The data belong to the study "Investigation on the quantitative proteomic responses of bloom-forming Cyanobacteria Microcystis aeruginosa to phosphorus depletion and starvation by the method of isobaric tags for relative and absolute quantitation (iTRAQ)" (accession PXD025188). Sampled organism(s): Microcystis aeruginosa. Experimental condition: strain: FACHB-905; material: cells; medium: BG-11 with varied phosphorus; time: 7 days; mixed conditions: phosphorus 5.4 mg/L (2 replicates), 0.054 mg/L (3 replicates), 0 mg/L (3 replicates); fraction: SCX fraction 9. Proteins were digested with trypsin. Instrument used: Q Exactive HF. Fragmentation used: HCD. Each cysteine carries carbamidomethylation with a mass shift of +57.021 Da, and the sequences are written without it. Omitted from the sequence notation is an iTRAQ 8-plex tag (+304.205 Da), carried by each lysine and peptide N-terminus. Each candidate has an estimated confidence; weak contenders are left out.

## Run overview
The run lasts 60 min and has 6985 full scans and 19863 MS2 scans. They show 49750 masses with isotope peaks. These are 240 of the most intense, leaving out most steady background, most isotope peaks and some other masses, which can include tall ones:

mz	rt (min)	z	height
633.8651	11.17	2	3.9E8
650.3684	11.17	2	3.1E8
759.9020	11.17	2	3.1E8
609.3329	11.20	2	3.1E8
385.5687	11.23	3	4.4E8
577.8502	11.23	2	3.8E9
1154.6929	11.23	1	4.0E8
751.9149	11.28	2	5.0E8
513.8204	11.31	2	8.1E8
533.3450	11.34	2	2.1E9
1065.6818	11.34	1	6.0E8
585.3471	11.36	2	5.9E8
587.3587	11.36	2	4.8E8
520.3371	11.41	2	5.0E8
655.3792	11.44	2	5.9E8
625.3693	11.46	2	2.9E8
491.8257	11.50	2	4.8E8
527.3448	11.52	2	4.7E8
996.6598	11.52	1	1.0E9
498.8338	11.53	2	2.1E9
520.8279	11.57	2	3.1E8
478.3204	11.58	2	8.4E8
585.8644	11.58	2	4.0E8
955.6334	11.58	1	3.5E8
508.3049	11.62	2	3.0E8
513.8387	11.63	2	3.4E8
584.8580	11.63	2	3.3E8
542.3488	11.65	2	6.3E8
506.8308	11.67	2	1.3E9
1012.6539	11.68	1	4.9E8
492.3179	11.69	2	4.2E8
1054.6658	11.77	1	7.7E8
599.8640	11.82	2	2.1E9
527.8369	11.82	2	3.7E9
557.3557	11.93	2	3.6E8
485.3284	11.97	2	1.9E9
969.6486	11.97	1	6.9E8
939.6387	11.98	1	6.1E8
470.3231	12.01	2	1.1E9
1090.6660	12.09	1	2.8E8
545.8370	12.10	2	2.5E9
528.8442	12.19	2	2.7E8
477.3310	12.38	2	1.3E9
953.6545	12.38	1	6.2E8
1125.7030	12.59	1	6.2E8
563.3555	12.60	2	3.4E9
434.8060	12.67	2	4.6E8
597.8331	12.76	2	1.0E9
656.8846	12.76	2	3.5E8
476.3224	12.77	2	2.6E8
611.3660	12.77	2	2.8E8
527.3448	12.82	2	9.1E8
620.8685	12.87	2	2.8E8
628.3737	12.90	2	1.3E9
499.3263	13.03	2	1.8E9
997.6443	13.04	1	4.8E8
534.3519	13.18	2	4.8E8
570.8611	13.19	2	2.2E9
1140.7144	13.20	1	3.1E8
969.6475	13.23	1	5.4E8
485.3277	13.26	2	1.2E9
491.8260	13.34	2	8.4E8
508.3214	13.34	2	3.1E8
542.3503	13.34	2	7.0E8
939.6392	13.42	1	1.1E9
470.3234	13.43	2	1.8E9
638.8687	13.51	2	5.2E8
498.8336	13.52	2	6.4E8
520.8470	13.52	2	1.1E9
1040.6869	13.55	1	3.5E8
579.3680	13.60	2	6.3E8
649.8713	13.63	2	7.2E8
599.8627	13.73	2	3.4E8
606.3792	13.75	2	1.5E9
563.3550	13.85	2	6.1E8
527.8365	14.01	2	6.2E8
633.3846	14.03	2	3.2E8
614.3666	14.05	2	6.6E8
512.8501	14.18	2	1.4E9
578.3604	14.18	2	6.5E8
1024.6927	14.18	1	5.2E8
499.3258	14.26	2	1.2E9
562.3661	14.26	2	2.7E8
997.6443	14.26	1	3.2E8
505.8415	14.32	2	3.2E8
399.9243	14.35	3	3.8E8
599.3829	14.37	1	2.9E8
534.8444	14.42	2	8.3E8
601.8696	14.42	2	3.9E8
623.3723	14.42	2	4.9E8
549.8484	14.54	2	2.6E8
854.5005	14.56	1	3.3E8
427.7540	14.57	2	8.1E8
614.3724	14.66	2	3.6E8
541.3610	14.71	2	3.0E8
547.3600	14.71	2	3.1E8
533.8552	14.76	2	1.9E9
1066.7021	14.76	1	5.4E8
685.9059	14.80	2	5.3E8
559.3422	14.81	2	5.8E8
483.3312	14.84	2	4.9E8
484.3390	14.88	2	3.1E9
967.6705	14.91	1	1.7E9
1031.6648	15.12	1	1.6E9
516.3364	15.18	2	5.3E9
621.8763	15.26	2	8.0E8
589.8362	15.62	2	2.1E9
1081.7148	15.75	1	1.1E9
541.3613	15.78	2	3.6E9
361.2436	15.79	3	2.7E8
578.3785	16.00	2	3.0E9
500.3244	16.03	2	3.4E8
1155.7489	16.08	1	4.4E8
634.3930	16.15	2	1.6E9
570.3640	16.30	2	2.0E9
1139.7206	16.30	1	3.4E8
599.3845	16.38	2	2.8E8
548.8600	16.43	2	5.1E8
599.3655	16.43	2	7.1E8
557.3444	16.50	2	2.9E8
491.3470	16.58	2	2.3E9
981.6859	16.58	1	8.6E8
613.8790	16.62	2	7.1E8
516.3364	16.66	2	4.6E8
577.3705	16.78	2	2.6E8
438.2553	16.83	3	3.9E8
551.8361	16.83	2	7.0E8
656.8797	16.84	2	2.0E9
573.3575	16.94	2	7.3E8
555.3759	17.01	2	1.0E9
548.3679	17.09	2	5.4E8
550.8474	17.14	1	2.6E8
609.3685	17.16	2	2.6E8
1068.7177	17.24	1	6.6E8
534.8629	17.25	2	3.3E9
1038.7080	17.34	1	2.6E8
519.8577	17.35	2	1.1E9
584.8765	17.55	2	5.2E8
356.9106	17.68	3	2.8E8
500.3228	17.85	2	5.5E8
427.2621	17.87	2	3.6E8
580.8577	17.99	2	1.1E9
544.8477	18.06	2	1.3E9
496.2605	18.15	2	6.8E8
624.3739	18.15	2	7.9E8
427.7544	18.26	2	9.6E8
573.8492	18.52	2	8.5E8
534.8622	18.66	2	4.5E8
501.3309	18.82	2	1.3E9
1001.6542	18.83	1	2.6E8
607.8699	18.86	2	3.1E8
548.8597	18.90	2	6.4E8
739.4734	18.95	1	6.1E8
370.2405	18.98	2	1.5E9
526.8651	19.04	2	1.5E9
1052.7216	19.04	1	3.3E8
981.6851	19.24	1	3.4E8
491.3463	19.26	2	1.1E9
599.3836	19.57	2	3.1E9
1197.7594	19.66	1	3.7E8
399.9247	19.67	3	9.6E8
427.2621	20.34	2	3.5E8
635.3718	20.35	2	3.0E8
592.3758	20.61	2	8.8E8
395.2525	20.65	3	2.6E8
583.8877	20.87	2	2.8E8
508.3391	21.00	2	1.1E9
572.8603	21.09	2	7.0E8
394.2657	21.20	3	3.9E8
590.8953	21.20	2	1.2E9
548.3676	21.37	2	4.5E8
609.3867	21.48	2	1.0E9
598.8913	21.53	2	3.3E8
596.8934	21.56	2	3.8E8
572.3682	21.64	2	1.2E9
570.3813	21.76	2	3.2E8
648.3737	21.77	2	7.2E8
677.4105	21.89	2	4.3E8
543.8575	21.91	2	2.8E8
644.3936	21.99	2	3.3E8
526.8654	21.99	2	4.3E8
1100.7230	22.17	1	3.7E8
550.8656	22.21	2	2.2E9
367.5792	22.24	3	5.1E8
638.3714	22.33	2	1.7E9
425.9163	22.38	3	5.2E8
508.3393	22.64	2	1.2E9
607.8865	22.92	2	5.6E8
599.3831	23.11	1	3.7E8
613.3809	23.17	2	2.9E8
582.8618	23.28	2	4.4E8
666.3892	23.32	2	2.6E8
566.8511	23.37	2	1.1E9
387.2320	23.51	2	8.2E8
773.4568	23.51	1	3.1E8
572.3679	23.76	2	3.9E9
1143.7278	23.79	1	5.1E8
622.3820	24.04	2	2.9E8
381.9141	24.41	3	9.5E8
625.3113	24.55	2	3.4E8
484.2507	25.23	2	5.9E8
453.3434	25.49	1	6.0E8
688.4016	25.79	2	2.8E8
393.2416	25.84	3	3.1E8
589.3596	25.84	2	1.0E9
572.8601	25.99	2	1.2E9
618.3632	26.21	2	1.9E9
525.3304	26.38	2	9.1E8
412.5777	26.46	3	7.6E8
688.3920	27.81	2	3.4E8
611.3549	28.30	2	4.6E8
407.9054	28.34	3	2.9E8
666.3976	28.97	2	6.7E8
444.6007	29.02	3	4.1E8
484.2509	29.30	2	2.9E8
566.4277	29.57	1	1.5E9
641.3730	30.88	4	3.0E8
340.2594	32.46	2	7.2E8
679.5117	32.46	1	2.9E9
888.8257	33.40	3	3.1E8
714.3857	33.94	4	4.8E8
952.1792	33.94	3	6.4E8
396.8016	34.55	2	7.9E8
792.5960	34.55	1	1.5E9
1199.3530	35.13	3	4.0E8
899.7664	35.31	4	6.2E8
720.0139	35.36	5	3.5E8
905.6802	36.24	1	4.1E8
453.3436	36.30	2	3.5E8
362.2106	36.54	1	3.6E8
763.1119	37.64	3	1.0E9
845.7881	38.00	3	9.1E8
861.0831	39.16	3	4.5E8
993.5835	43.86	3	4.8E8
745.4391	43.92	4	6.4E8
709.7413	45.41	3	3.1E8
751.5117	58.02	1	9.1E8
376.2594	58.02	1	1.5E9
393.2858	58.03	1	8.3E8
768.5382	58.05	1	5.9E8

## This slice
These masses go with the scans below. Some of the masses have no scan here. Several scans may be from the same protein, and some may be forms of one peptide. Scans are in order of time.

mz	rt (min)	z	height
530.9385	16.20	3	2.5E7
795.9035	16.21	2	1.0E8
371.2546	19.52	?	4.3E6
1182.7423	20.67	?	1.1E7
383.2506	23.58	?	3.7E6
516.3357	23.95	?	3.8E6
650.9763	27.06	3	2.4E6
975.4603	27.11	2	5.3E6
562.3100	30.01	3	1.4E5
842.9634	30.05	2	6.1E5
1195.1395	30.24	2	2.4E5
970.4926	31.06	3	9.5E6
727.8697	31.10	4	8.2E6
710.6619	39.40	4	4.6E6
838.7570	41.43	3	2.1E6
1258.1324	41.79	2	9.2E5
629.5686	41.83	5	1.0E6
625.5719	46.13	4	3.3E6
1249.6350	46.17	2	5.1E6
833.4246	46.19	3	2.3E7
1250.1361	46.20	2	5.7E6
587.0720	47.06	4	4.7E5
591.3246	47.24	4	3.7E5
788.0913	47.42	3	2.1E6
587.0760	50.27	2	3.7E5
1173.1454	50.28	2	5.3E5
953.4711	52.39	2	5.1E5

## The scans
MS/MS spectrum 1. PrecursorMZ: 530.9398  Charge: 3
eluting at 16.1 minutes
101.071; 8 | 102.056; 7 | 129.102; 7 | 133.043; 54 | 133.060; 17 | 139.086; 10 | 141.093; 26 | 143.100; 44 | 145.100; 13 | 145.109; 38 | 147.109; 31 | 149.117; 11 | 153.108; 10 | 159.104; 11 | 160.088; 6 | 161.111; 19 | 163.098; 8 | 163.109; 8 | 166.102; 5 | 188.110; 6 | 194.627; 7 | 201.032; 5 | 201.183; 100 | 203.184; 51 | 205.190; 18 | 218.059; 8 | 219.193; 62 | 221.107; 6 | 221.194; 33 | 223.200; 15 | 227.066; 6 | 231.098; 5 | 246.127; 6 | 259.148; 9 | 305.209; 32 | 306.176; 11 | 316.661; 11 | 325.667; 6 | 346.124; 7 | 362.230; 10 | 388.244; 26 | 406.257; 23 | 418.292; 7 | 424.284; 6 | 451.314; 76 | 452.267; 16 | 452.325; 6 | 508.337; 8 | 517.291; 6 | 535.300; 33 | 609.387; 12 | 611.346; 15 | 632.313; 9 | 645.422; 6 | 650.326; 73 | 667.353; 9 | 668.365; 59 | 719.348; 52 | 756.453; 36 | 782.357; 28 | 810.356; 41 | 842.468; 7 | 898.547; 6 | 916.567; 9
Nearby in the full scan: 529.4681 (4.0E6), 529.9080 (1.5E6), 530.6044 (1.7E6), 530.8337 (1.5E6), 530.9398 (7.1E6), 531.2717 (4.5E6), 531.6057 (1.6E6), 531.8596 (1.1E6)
Peptide call: TEDCIGCK
Match confidence: very strong
Protein: Photosystem I iron-sulfur center (psaC, B0JJ37)
Peak assignments: 102.06 [immonium E]; 133.04 [immonium C(cam)]; 305.21 [cleaved tag]; 306.18 [y2++]; 406.26 [b1+]; 451.31 [y1+]; 517.29 [b2-H2O+]; 535.30 [b2+]; 611.35 [y2+]; 632.31 [b3-H2O+]; 650.33 [b3+]; 668.37 [y3+]; 782.36 [a4+]; 810.36 [b4+]

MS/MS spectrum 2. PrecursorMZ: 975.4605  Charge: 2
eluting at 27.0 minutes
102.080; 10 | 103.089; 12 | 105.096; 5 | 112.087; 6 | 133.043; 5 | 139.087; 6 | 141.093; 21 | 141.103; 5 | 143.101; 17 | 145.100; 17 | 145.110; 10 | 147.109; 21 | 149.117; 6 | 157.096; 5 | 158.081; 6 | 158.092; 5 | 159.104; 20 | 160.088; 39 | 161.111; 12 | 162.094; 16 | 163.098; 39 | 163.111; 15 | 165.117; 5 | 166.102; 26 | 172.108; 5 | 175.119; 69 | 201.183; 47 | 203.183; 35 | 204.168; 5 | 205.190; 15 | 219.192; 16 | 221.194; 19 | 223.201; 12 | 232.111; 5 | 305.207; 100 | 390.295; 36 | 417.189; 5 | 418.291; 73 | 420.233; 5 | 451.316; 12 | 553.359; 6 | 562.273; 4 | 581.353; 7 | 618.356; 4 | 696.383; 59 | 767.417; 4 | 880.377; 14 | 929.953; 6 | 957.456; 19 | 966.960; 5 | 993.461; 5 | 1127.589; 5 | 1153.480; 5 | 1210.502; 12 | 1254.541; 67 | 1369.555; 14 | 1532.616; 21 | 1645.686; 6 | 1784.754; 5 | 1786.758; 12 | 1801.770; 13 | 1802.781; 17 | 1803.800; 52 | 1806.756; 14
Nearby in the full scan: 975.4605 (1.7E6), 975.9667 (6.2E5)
Peptide call: IYDTCIGCTQCVR
Match confidence: very strong
Protein: Photosystem I iron-sulfur center (psaC, B0JJ37)
Peak assignments: 112.09 [immonium R-NH3]; 133.04 [immonium C(cam)]; 158.09 [y1-NH3+]; 175.12 [y1+]; 390.30 [a1+]; 417.19 [y3-NH3+]; 418.29 [b1+]; 553.36 [a2+]; 562.27 [y4+]; 581.35 [b2+]; 696.38 [b3+]; 880.38 [y7+]; 957.46 [b5+]; 966.96 [precursor-NH3++]; 993.46 [y8+]; 1127.59 [b7+]; 1153.48 [y9+]; 1254.54 [y10+]; 1369.56 [y11+]; 1532.62 [y12+]

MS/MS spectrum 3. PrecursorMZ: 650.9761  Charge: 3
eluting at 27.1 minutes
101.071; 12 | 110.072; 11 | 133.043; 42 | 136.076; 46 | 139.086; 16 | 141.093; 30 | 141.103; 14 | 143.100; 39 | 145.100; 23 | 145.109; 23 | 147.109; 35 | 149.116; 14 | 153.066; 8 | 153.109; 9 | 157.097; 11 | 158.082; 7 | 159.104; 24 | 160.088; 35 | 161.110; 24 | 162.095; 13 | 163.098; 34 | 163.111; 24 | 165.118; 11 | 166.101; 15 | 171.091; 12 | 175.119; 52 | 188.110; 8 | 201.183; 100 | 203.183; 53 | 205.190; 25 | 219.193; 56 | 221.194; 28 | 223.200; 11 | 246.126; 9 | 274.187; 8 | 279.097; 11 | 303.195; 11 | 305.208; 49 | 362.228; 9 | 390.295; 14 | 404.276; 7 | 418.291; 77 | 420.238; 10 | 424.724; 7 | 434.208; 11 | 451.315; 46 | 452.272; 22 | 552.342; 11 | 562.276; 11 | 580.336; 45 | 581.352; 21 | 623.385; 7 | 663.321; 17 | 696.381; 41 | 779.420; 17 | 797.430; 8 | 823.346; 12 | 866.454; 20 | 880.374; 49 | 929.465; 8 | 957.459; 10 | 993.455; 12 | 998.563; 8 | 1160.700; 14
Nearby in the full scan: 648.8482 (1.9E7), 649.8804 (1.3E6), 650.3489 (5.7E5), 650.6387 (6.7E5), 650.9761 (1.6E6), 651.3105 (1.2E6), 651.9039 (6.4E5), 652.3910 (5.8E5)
Peptide call: IYDTCIGCTQCVR selected as M+1
Match confidence: very strong
Protein: Photosystem I iron-sulfur center (psaC, B0JJ37)
Peak assignments: 101.07 [immonium Q]; 133.04 [immonium C(cam)]; 136.08 [immonium Y]; 175.12 [y1+]; 274.19 [y2+]; 305.21 [cleaved tag]; 390.30 [a1+]; 418.29 [b1+]; 434.21 [y3+]; 562.28 [y4+]; 581.35 [b2+]; 663.32 [y5+]; 696.38 [b3+]; 779.42 [b4-H2O+]; 797.43 [b4+]; 823.35 [y6+]; 880.37 [y7+]; 929.47 [a5+]; 957.46 [b5+]; 993.46 [y8+]

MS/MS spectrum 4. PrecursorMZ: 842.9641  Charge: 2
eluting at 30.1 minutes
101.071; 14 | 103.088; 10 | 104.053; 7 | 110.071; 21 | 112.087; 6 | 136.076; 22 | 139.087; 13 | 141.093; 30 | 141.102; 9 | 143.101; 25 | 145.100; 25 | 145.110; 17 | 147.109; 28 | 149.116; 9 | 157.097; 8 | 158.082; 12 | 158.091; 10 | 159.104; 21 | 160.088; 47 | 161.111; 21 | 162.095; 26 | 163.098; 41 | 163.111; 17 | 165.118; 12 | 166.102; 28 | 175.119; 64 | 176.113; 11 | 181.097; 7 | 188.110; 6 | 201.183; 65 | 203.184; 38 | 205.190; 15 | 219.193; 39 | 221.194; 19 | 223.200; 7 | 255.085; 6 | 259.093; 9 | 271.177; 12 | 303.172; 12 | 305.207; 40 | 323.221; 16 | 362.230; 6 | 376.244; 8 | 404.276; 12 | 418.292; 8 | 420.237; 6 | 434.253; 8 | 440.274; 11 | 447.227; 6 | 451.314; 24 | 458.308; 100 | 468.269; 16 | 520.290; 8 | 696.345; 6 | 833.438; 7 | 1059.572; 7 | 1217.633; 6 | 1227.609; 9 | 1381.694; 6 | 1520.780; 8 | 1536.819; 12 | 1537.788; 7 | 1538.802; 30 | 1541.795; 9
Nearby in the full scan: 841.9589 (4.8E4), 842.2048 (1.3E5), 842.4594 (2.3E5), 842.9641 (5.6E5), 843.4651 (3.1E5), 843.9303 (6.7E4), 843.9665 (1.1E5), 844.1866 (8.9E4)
Peptide call: YGTGQSTLDGIIR
Match confidence: strong
Protein: Adenosylhomocysteinase (ahcY, B0JWW0)
Peak assignments: 101.07 [immonium Q]; 112.09 [immonium R-NH3]; 136.08 [immonium Y]; 158.09 [y1-NH3+]; 175.12 [y1+]; 271.18 [y2-NH3+]; 440.27 [a1+]; 458.31 [y4+]; 468.27 [b1+]; 1059.57 [y10+]; 1217.63 [y12+]; 1227.61 [b9+]

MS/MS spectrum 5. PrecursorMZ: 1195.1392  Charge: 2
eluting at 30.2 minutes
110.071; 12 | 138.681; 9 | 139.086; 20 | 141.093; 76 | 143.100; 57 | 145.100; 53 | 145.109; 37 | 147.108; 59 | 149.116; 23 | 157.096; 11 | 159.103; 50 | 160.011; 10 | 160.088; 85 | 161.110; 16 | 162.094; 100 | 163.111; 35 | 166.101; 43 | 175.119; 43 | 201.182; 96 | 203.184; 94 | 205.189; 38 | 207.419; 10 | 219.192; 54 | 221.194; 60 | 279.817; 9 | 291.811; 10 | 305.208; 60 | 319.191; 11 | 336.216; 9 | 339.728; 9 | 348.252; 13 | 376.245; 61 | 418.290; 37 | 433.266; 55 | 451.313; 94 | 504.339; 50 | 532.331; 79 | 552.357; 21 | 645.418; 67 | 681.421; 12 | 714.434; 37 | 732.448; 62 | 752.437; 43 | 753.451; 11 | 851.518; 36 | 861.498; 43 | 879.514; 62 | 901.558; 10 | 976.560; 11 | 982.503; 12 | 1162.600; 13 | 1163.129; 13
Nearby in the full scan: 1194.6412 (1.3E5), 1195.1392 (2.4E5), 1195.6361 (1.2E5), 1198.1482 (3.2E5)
Peptide call: AGVLSFPAM[Oxidation]NVNDAETK selected as M+1
Match confidence: strong
Protein: Adenosylhomocysteinase (ahcY, B0JWW0)
Peak assignments: 305.21 [cleaved tag]; 348.25 [a1+]; 376.25 [b1+]; 433.27 [b2+]; 451.31 [y1+]; 504.34 [a3+]; 532.33 [b3+]; 552.36 [y2+]; 645.42 [b4+]; 714.43 [b5-H2O+]; 732.45 [b5+]; 752.44 [y4+]; 851.52 [a6+]; 861.50 [b6-H2O+]; 879.51 [b6+]; 976.56 [b7+]

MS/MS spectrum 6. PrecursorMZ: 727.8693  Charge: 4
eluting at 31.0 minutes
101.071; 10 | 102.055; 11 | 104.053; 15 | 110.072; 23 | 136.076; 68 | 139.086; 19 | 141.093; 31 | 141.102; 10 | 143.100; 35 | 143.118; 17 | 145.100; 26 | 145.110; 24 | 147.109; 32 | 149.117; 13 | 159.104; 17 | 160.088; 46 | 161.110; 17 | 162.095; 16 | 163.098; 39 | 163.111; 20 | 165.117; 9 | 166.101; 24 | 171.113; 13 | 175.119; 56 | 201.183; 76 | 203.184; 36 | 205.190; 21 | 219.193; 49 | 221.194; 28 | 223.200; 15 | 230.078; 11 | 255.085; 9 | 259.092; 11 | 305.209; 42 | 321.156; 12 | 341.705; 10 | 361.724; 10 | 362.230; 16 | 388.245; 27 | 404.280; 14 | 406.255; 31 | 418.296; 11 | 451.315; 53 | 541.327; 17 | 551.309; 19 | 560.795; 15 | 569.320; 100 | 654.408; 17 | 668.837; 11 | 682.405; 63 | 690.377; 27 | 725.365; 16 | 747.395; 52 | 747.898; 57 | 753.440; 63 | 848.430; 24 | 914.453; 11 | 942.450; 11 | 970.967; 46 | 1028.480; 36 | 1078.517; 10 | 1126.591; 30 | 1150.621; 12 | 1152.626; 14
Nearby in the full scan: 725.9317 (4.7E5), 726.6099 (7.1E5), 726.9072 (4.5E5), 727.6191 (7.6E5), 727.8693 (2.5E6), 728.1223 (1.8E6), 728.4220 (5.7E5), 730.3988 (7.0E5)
Peptide call: TYIAVDGGMSDNPRPITYQSVYR selected as M+1
Match confidence: very strong
Protein: Diaminopimelate decarboxylase (lysA, B0JI64)
Peak assignments: 101.07 [immonium Q]; 104.05 [immonium M]; 136.08 [immonium Y]; 175.12 [y1+]; 230.08 [internal DGG]; 321.16 [y2-NH3+]; 406.26 [b1+]; 541.33 [a2+]; 551.31 [b2-H2O+]; 569.32 [b2+]; 654.41 [a3+]; 682.41 [b3+]; 690.38 [y11++]; 747.40 [y12++]; 747.90 [y12++ iso1]; 753.44 [b4+]; 848.43 [y14++]; 942.45 [y16++]; 970.97 [y17++]; 1028.48 [y18++]; 1126.59 [y9+]

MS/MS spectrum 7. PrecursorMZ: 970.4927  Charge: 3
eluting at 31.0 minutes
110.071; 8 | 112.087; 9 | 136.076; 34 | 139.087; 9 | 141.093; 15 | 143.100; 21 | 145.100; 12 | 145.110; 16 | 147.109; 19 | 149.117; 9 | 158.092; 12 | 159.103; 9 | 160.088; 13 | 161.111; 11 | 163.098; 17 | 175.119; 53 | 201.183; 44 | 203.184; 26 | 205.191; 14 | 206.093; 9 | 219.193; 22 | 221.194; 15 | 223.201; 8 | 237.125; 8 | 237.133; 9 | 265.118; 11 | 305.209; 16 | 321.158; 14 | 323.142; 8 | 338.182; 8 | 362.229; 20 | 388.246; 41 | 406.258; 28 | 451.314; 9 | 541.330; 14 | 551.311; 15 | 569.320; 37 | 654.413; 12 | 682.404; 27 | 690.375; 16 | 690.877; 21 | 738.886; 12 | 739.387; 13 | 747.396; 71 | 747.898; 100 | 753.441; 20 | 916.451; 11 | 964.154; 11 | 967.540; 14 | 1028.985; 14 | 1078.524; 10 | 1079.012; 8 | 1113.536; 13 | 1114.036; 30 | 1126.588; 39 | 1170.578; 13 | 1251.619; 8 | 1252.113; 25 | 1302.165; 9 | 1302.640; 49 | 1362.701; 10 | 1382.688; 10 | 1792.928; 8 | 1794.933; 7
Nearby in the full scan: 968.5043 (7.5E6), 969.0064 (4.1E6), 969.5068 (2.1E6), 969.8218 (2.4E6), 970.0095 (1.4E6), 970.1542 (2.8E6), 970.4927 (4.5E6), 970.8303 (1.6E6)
Peptide call: TYIAVDGGMSDNPRPITYQSVYR selected as M+2
Match confidence: strong
Protein: Diaminopimelate decarboxylase (lysA, B0JI64)
Peak assignments: 112.09 [immonium R-NH3]; 136.08 [immonium Y]; 158.09 [y1-NH3+]; 175.12 [y1+]; 321.16 [y2-NH3+]; 338.18 [y2+]; 406.26 [b1+]; 541.33 [a2+]; 551.31 [b2-H2O+]; 569.32 [b2+]; 654.41 [a3+]; 682.40 [b3+]; 690.38 [y11++]; 690.88 [y11++ iso1]; 738.89 [y12-NH3++]; 739.39 [y12-NH3++ iso1]; 747.40 [y12++]; 747.90 [y12++ iso1]; 753.44 [b4+]; 916.45 [y7+]; 964.15 [precursor-NH3+++]; 967.54 [b6+]; 1113.54 [y20++]; 1114.04 [y20++ iso1]; 1126.59 [y9+]; 1251.62 [y22++]; 1252.11 [y22++ iso1]; 1362.70 [y11-NH3+]

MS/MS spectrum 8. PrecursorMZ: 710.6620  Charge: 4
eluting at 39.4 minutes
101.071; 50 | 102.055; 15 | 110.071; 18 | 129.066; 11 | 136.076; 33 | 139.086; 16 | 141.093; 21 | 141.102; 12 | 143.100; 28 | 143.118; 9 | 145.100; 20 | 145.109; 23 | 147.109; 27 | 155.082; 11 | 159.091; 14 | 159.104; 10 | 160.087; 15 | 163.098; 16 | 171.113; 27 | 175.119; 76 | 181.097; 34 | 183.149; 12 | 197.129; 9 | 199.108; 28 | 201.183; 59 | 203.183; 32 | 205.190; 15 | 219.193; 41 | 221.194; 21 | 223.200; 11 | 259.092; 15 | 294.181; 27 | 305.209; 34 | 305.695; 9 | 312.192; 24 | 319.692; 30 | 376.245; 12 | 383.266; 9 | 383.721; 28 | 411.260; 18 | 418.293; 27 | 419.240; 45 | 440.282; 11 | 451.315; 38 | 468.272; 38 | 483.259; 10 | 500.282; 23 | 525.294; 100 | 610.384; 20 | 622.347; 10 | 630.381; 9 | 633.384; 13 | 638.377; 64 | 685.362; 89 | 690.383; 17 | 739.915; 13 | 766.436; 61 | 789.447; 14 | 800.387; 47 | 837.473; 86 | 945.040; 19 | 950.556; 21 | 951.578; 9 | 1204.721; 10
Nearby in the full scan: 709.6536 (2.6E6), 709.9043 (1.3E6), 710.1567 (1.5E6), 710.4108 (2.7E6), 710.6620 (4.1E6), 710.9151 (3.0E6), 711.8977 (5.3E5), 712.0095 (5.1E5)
Peptide call: YGIQALPTLVVFKN[Deamidated]GQPIDR selected as M+1
Match confidence: strong
Protein: Thioredoxin (MAE_06830, B0JPJ4)
Peak assignments: 101.07 [immonium Q]; 136.08 [immonium Y]; 143.12 [internal GI-CO]; 171.11 [internal GI]; 175.12 [y1+]; 181.10 [internal PT-H2O]; 199.11 [internal PT]; 294.18 [internal LPT-H2O]; 305.21 [cleaved tag]; 312.19 [internal LPT]; 411.26 [internal PTLV]; 440.28 [a1+]; 468.27 [b1+]; 483.26 [y4-NH3+]; 500.28 [y4+]; 525.29 [b2+]; 610.38 [a3+]; 638.38 [b3+]; 685.36 [y6+]; 690.38 [y9++]; 739.92 [y10++]; 766.44 [b4+]; 789.45 [y11++]; 800.39 [y7+]; 837.47 [b5+]; 945.04 [y14++]; 950.56 [b6+]

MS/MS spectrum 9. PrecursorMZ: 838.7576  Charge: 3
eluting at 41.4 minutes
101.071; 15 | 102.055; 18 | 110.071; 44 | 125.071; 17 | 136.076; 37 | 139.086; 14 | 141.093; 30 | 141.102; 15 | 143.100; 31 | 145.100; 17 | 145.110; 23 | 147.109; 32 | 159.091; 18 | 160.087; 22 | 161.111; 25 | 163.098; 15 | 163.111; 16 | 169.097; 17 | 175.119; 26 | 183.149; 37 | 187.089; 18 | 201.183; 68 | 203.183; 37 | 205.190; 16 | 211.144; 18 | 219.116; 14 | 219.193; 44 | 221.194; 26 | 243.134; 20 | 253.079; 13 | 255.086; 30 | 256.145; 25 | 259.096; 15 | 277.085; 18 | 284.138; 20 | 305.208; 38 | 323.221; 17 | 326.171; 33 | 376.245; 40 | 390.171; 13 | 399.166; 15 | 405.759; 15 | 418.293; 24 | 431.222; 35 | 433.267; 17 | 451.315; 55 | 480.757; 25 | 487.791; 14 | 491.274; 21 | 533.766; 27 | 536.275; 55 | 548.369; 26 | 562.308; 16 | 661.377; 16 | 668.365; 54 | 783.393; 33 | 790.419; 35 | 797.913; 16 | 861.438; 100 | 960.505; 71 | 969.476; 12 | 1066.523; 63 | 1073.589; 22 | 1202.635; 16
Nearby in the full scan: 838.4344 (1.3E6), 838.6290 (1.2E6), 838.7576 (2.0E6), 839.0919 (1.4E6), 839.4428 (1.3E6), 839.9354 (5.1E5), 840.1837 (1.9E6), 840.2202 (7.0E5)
Peptide call: ACPLDVLEM[Oxidation]VPWDGCK
Match confidence: very strong
Protein: Photosystem I iron-sulfur center (psaC, B0JJ37)
Peak assignments: 102.06 [immonium E]; 159.09 [immonium W]; 305.21 [cleaved tag]; 326.17 [y3-NH3++]; 376.25 [b1+]; 399.17 [internal PWD]; 451.32 [y1+]; 533.77 [y6++]; 536.28 [b2+]; 668.37 [y3+]; 783.39 [y4+]; 861.44 [b5+]; 960.51 [b6+]; 969.48 [y5+]; 1066.52 [y6+]; 1073.59 [b7+]; 1202.64 [b8+]

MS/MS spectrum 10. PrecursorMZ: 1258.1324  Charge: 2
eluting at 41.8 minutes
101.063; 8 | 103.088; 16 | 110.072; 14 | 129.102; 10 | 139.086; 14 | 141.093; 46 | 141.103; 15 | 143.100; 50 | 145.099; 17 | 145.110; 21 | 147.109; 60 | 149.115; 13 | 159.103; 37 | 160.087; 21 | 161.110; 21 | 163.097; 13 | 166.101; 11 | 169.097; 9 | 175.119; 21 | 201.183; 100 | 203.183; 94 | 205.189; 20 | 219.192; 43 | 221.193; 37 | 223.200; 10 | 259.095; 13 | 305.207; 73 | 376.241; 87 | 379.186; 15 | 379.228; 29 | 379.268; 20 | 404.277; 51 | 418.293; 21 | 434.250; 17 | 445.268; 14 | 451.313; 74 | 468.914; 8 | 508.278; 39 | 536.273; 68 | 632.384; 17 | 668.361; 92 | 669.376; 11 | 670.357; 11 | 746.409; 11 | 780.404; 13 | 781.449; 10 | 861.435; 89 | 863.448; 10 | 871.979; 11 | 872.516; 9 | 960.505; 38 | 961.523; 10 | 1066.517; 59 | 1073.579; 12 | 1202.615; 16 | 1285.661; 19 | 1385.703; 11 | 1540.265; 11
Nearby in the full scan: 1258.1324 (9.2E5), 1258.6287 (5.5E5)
Peptide call: ACPLDVLEM[Oxidation]VPWDGCK selected as M+1
Match confidence: very strong
Protein: Photosystem I iron-sulfur center (psaC, B0JJ37)
Peak assignments: 305.21 [cleaved tag]; 376.24 [b1+]; 451.31 [y1+]; 508.28 [a2+]; 536.27 [b2+]; 668.36 [y3+]; 746.41 [b4+]; 861.44 [b5+]; 960.51 [b6+]; 1066.52 [y6+]; 1073.58 [b7+]; 1202.62 [b8+]; 1285.66 [b9-CH4SO+]

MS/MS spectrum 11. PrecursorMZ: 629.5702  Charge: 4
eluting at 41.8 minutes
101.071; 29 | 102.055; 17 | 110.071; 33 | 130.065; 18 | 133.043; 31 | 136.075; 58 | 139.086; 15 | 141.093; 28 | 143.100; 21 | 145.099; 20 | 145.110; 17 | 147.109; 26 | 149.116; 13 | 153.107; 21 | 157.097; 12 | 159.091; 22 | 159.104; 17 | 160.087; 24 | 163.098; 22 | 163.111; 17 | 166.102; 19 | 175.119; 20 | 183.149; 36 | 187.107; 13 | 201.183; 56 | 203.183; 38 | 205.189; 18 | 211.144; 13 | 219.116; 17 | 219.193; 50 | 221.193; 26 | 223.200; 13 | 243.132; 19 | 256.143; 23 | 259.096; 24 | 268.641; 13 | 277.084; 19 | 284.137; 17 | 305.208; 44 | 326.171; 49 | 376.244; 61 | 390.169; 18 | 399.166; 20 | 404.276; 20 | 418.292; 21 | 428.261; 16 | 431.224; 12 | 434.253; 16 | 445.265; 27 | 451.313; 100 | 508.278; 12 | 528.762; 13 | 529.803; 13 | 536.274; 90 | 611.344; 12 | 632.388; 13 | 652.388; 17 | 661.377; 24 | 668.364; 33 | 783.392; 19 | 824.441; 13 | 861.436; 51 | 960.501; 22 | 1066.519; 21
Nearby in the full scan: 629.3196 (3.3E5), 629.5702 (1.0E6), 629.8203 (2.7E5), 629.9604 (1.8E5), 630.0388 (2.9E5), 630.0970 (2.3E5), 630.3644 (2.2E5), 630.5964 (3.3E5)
Peptide call: ACPLDVLEM[Oxidation]VPWDGCK selected as M+1
Match confidence: very strong
Protein: Photosystem I iron-sulfur center (psaC, B0JJ37)
Peak assignments: 102.06 [immonium E]; 133.04 [immonium C(cam)]; 159.09 [immonium W]; 305.21 [cleaved tag]; 326.17 [y3-NH3++]; 376.24 [b1+]; 451.31 [y1+]; 508.28 [a2+]; 536.27 [b2+]; 611.34 [y2+]; 668.36 [y3+]; 783.39 [y4+]; 861.44 [b5+]; 960.50 [b6+]; 1066.52 [y6+]

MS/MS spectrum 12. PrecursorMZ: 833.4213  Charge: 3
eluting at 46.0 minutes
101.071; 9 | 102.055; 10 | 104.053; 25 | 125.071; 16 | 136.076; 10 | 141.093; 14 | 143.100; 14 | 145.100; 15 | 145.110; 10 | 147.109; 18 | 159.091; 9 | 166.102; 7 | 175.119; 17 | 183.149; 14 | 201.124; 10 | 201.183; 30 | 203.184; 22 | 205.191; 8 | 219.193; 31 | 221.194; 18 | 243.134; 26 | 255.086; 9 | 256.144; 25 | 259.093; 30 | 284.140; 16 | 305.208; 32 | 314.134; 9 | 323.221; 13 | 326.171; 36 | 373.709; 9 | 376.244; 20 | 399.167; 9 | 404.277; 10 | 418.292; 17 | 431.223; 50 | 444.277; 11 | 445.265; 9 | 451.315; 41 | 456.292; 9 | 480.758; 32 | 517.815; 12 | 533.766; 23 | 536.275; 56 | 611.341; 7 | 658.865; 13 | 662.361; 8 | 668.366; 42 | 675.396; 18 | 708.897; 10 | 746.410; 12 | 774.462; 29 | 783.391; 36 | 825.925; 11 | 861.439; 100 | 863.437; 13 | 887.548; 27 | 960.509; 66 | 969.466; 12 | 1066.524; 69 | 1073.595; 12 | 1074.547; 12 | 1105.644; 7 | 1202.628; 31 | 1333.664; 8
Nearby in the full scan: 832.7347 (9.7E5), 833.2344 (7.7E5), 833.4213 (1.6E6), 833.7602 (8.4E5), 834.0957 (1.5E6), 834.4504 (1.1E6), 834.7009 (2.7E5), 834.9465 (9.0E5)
Relative to scan 9, the neutral mass is about 16.01 Da lighter. Recurring here: that scan's b7+, b8+, y1+, y3+, y4+, y5+, y6+ and y6++.
Peptide call: ACPLDVLEMVPWDGCK
Match confidence: very strong
Protein: Photosystem I iron-sulfur center (psaC, B0JJ37)
Peak assignments: 102.06 [immonium E]; 104.05 [immonium M]; 159.09 [immonium W]; 243.13 [internal LE]; 305.21 [cleaved tag]; 326.17 [y3-NH3++]; 376.24 [b1+]; 399.17 [internal PWD]; 451.32 [y1+]; 533.77 [y6++]; 536.28 [b2+]; 611.34 [y2+]; 668.37 [y3+]; 746.41 [b4+]; 783.39 [y4+]; 861.44 [b5+]; 960.51 [b6+]; 969.47 [y5+]; 1066.52 [y6+]; 1073.60 [b7+]; 1202.63 [b8+]; 1333.66 [b9+]

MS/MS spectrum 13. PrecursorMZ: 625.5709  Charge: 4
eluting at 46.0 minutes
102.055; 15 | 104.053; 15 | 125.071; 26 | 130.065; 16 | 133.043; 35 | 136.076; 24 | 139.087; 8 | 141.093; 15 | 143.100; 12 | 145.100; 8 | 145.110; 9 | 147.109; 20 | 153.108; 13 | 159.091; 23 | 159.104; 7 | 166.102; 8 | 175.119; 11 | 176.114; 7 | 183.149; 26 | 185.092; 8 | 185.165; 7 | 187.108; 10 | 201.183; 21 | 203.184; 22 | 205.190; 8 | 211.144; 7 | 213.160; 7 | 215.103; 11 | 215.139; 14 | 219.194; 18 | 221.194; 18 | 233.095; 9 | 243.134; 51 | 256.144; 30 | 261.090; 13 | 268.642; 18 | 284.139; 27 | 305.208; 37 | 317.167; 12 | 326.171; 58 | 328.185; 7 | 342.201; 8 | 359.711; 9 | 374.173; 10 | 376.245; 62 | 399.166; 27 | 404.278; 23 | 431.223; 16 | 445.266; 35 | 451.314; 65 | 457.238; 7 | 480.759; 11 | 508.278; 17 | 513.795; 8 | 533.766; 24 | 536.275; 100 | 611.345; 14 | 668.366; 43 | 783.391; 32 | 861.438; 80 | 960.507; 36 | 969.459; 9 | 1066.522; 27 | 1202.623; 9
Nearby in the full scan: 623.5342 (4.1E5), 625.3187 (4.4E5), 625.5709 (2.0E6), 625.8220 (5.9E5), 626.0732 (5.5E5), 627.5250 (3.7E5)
Peptide call: ACPLDVLEMVPWDGCK selected as M+1
Match confidence: very strong
Protein: Photosystem I iron-sulfur center (psaC, B0JJ37)
Peak assignments: 102.06 [immonium E]; 104.05 [immonium M]; 133.04 [immonium C(cam)]; 159.09 [immonium W]; 183.15 [internal PL-CO]; 185.17 [internal VL-CO]; 187.11 [internal DV-CO]; 211.14 [internal PL]; 213.16 [internal VL]; 215.10 [internal DV]; 215.14 [internal LE-CO]; 233.10 [internal EM-CO]; 243.13 [internal LE]; 256.14 [internal PW-CO]; 261.09 [internal EM]; 284.14 [internal PW]; 305.21 [cleaved tag]; 326.17 [y3-NH3++]; 328.19 [internal LDV]; 342.20 [internal VLE]; 374.17 [internal LEM]; 376.25 [b1+]; 399.17 [internal PWD]; 451.31 [y1+]; 508.28 [a2+]; 533.77 [y6++]; 536.28 [b2+]; 611.35 [y2+]; 668.37 [y3+]; 783.39 [y4+]; 861.44 [b5+]; 960.51 [b6+]; 969.46 [y5+]; 1066.52 [y6+]; 1202.62 [b8+]

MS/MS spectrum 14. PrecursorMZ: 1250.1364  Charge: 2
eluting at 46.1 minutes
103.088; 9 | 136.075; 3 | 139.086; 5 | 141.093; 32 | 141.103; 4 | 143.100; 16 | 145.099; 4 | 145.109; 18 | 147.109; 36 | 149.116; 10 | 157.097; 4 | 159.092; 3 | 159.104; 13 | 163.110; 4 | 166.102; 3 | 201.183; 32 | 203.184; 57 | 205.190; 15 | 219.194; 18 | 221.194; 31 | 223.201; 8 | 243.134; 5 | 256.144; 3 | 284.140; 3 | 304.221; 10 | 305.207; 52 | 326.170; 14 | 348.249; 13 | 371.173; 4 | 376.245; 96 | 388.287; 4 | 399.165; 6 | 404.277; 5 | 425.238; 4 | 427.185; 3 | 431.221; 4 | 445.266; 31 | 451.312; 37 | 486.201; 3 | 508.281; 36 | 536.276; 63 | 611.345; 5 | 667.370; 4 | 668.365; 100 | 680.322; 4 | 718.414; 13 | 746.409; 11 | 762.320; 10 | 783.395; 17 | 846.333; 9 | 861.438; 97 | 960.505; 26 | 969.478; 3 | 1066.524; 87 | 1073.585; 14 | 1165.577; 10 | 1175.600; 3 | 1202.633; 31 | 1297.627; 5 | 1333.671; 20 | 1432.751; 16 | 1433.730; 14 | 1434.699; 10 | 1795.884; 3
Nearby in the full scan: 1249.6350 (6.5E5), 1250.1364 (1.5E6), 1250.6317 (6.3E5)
Peptide call: ACPLDVLEMVPWDGCK selected as M+1
Match confidence: very strong
Protein: Photosystem I iron-sulfur center (psaC, B0JJ37)
Peak assignments: 159.09 [immonium W]; 243.13 [internal LE]; 256.14 [internal PW-CO]; 284.14 [internal PW]; 326.17 [internal PLD]; 348.25 [a1+]; 371.17 [internal CPL]; 376.25 [b1+]; 399.17 [internal PWD]; 425.24 [internal PLDV]; 451.31 [y1+]; 486.20 [internal CPLD]; 508.28 [a2+]; 536.28 [b2+]; 611.35 [y2+]; 668.37 [y3+]; 718.41 [a4+]; 746.41 [b4+]; 783.40 [y4+]; 861.44 [b5+]; 960.51 [b6+]; 969.48 [y5+]; 1066.52 [y6+]; 1073.59 [b7+]; 1165.58 [y7+]; 1202.63 [b8+]; 1333.67 [b9+]; 1432.75 [b10+]

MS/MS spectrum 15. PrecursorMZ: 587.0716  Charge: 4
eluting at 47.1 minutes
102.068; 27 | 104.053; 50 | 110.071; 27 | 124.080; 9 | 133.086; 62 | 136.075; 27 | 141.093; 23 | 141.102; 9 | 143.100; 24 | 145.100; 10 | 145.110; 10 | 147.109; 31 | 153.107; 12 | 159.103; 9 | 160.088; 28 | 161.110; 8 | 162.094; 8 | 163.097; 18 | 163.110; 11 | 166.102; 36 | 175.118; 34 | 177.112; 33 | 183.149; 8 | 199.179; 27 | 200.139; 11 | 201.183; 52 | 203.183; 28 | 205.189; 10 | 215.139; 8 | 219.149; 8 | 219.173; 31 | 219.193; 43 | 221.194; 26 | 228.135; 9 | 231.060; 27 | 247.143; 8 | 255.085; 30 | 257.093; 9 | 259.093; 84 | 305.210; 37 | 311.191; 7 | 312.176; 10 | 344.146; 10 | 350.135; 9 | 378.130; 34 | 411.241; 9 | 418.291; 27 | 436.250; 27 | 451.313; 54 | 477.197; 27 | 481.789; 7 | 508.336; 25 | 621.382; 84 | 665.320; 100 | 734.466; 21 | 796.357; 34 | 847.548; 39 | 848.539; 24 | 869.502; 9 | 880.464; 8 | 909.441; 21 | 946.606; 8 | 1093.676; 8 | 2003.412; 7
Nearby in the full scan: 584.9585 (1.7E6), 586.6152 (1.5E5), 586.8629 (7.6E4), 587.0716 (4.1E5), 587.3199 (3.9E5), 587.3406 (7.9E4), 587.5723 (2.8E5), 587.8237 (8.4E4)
Peptide call: MNDMLIN[Deamidated]DFVIIPLVHR
Match confidence: weak
Also possible: MNDMLINDFVIIPLVHR selected as M+1 (very weak)
Either deamidation, or the instrument picked a heavier isotope.
Protein: Extracellular solute-binding protein (MAE_25130, B0JHI3)
Peak assignments (best match): 104.05 [immonium M]; 110.07 [immonium H]; 175.12 [y1+]; 305.21 [cleaved tag]; 311.19 [y5++]; 312.18 [y2+]; 378.13 [internal N[Deamidated]DF]; 411.24 [y3+]; 436.25 [b1+]; 477.20 [internal N[Deamidated]DFV]; 621.38 [y5+]; 665.32 [b3+]; 734.47 [y6+]; 796.36 [b4+]; 847.55 [y7+]; 909.44 [b5+]; 946.61 [y8+]; 1093.68 [y9+]

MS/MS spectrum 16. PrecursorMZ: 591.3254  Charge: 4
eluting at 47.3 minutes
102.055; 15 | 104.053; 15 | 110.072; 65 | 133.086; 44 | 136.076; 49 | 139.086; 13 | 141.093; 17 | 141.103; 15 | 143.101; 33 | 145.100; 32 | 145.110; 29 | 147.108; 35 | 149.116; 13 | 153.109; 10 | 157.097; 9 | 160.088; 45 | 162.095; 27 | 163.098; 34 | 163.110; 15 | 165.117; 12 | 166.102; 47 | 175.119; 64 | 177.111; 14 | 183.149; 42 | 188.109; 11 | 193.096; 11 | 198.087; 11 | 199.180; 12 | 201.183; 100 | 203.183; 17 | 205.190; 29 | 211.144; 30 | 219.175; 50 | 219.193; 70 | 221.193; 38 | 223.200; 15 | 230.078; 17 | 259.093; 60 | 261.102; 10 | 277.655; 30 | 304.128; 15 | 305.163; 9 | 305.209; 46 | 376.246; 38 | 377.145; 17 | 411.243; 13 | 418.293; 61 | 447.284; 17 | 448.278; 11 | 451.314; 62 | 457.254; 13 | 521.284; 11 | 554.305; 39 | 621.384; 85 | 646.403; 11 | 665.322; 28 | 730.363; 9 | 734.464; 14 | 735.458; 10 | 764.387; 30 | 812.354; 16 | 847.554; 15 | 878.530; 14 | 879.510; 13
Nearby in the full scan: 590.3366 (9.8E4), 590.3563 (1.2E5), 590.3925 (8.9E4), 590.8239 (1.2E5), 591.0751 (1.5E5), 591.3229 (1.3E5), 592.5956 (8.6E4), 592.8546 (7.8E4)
Peptide call: MNDM[Oxidation]LINDFVIIPLVHR selected as M+2
Match confidence: moderate
Protein: Extracellular solute-binding protein (MAE_25130, B0JHI3), if the peptide is right
Peak assignments: 104.05 [immonium M]; 110.07 [immonium H]; 175.12 [y1+]; 305.21 [cleaved tag]; 411.24 [y3+]; 621.38 [y5+]; 665.32 [b3+]; 734.46 [y6+]; 812.35 [b4+]; 847.55 [y7+]

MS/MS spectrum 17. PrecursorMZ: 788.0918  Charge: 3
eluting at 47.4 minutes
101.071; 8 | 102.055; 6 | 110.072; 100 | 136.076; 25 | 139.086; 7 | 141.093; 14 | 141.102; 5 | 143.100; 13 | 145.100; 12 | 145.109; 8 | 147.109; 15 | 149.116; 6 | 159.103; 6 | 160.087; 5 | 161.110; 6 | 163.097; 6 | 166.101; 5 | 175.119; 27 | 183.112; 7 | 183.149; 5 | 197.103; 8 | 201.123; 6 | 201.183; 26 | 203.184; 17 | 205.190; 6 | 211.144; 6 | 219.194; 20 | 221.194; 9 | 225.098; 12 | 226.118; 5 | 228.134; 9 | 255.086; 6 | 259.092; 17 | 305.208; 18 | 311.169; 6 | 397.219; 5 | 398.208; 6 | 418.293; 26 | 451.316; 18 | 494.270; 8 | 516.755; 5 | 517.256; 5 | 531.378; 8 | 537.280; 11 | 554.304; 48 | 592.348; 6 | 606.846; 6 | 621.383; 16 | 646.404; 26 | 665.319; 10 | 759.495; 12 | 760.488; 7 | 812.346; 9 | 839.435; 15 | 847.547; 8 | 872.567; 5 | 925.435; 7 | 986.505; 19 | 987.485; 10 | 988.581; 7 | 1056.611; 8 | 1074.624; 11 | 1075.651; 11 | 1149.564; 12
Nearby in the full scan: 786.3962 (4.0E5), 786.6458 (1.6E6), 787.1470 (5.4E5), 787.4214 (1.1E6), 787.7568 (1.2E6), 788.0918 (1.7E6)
Peptide call: MNDM[Oxidation]LIN[Deamidated]DFVIIPLVHR selected as M+1
Match confidence: very weak
Also possible: MNDM[Oxidation]LINDFVIIPLVHR selected as M+2 (very weak)
Either deamidation, or the instrument picked a heavier isotope.
Protein: Extracellular solute-binding protein (MAE_25130, B0JHI3), if the peptide is right
Peak assignments (best match): 110.07 [immonium H]; 175.12 [y1+]; 305.21 [cleaved tag]; 621.38 [y5+]; 665.32 [b3+]; 812.35 [b4+]; 847.55 [y7+]; 925.44 [b5+]

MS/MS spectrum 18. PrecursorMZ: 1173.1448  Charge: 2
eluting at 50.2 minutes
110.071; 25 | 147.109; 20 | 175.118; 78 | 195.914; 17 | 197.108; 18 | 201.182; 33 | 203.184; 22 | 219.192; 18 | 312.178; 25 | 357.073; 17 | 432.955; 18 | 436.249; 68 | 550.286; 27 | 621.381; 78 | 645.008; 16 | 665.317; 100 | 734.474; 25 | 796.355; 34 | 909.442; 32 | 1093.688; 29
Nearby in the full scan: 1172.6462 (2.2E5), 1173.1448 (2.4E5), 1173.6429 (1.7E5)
Peptide call: MNDMLINDFVIIPLVHR selected as M+1
Match confidence: very strong
Protein: Extracellular solute-binding protein (MAE_25130, B0JHI3)
Peak assignments: 110.07 [immonium H]; 175.12 [y1+]; 312.18 [y2+]; 436.25 [b1+]; 550.29 [b2+]; 621.38 [y5+]; 665.32 [b3+]; 734.47 [y6+]; 796.36 [b4+]; 909.44 [b5+]; 1093.69 [y9+]

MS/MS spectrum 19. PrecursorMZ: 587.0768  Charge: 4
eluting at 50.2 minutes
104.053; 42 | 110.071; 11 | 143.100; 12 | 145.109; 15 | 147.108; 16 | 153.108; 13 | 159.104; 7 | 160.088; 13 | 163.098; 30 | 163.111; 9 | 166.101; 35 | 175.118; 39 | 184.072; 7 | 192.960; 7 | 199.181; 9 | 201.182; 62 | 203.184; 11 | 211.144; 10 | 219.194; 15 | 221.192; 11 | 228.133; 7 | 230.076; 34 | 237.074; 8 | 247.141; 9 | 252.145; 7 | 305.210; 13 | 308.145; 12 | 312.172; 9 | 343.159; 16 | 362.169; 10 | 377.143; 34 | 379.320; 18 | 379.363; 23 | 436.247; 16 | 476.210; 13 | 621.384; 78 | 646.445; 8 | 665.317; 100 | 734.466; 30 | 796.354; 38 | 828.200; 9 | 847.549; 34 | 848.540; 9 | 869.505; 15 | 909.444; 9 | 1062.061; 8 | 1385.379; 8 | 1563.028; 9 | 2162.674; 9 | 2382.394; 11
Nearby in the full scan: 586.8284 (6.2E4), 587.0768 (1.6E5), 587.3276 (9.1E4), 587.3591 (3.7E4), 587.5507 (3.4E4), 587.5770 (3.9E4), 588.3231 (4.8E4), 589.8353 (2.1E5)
Peptide call: MNDMLINDFVIIPLVHR selected as M+1
Match confidence: strong
Protein: Extracellular solute-binding protein (MAE_25130, B0JHI3)
Peak assignments: 104.05 [immonium M]; 110.07 [immonium H]; 175.12 [y1+]; 211.14 [internal IP]; 228.13 [internal IN]; 230.08 [internal ND]; 305.21 [cleaved tag]; 312.17 [y2+]; 343.16 [internal IND]; 362.17 [internal DFV]; 377.14 [internal NDF]; 436.25 [b1+]; 476.21 [internal NDFV]; 621.38 [y5+]; 665.32 [b3+]; 734.47 [y6+]; 796.35 [b4+]; 847.55 [y7+]; 909.44 [b5+]

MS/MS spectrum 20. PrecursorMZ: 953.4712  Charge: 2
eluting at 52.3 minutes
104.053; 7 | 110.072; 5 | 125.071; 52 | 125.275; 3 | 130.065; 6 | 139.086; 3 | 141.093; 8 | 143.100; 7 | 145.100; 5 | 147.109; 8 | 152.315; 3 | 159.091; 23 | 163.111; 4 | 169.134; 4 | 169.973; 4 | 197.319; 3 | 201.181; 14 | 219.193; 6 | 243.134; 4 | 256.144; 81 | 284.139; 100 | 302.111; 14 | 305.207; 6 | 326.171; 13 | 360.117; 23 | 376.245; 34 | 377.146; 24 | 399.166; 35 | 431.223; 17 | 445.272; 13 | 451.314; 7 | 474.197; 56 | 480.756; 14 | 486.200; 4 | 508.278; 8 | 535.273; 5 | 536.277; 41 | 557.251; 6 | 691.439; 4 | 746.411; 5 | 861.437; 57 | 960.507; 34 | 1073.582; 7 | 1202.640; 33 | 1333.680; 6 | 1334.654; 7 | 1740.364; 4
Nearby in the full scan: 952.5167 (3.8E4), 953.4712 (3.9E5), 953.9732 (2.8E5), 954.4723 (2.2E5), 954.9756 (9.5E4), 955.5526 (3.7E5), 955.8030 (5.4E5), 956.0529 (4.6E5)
Relative to scan 12, this peptide measures about 592.31 Da lighter. Shared peaks include that scan's b1+, b2+, b4+, b5+, b6+, b7+, b8+ and b9+. Moved by the same mass: scan 12's y5+ to 377.15 (y3+ here).
Peptide call: ACPLDVLEMVPWDG
Match confidence: very strong
Protein: Photosystem I iron-sulfur center (psaC, B0JJ37)
Peak assignments: 104.05 [immonium M]; 159.09 [immonium W]; 243.13 [internal LE]; 256.14 [internal PW-CO]; 284.14 [internal PW]; 302.11 [internal WD]; 326.17 [internal PLD]; 376.25 [b1+]; 377.15 [y3+]; 399.17 [internal PWD]; 474.20 [y4+]; 486.20 [internal CPLD]; 508.28 [a2+]; 536.28 [b2+]; 746.41 [b4+]; 861.44 [b5+]; 960.51 [b6+]; 1073.58 [b7+]; 1202.64 [b8+]; 1333.68 [b9+]

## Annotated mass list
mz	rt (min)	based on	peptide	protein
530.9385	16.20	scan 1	TEDCIGCK	psaC
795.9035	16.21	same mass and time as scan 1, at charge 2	TEDCIGCK	psaC
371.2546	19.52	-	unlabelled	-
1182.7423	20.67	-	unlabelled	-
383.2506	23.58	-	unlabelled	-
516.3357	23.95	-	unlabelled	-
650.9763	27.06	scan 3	IYDTCIGCTQCVR selected as M+1	psaC
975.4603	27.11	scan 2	IYDTCIGCTQCVR	psaC
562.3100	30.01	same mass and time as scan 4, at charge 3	YGTGQSTLDGIIR	ahcY
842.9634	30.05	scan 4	YGTGQSTLDGIIR	ahcY
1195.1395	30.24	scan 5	AGVLSFPAM[Oxidation]NVNDAETK selected as M+1	ahcY
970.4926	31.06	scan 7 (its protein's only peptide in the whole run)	TYIAVDGGMSDNPRPITYQSVYR selected as M+2	lysA (rests on one peptide)
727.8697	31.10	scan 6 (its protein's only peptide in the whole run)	TYIAVDGGMSDNPRPITYQSVYR selected as M+1	lysA (rests on one peptide)
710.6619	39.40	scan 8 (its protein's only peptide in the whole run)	YGIQALPTLVVFKN[Deamidated]GQPIDR selected as M+1	Thioredoxin (B0JPJ4) (rests on one peptide)
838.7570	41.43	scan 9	ACPLDVLEM[Oxidation]VPWDGCK	psaC
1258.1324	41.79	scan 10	ACPLDVLEM[Oxidation]VPWDGCK selected as M+1	psaC
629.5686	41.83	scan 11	ACPLDVLEM[Oxidation]VPWDGCK selected as M+1	psaC
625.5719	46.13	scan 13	ACPLDVLEMVPWDGCK selected as M+1	psaC
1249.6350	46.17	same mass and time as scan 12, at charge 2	ACPLDVLEMVPWDGCK	psaC
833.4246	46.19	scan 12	ACPLDVLEMVPWDGCK	psaC
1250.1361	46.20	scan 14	ACPLDVLEMVPWDGCK selected as M+1	psaC
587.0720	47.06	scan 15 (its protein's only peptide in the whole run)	MNDMLIN[Deamidated]DFVIIPLVHR (uncertain)	Extracellular solute-binding protein (B0JHI3) (rests on one peptide)
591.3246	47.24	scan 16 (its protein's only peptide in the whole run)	MNDM[Oxidation]LINDFVIIPLVHR selected as M+2 (uncertain)	Extracellular solute-binding protein (B0JHI3), if the peptide is right (rests on one peptide)
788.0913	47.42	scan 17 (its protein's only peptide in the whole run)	MNDM[Oxidation]LIN[Deamidated]DFVIIPLVHR selected as M+1 (only a guess)	Extracellular solute-binding protein (B0JHI3), if the peptide is right (rests on one peptide)
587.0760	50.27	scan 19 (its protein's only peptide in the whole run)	MNDMLINDFVIIPLVHR selected as M+1	Extracellular solute-binding protein (B0JHI3) (rests on one peptide)
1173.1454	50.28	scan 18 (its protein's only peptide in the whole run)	MNDMLINDFVIIPLVHR selected as M+1	Extracellular solute-binding protein (B0JHI3) (rests on one peptide)
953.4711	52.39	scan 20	ACPLDVLEMVPWDG	psaC

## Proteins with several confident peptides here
- Scans 1, 2, 3, 9, 10, 11, 12, 13, 14 and 20: 4 peptides of Photosystem I iron-sulfur center (psaC, B0JJ37). These scans cover residues 7-35 and 45-52 of its 81 residues.
- Scans 4 and 5: 2 peptides of Adenosylhomocysteinase (ahcY, B0JWW0). These scans cover residues 171-187 and 194-206 of its 425 residues.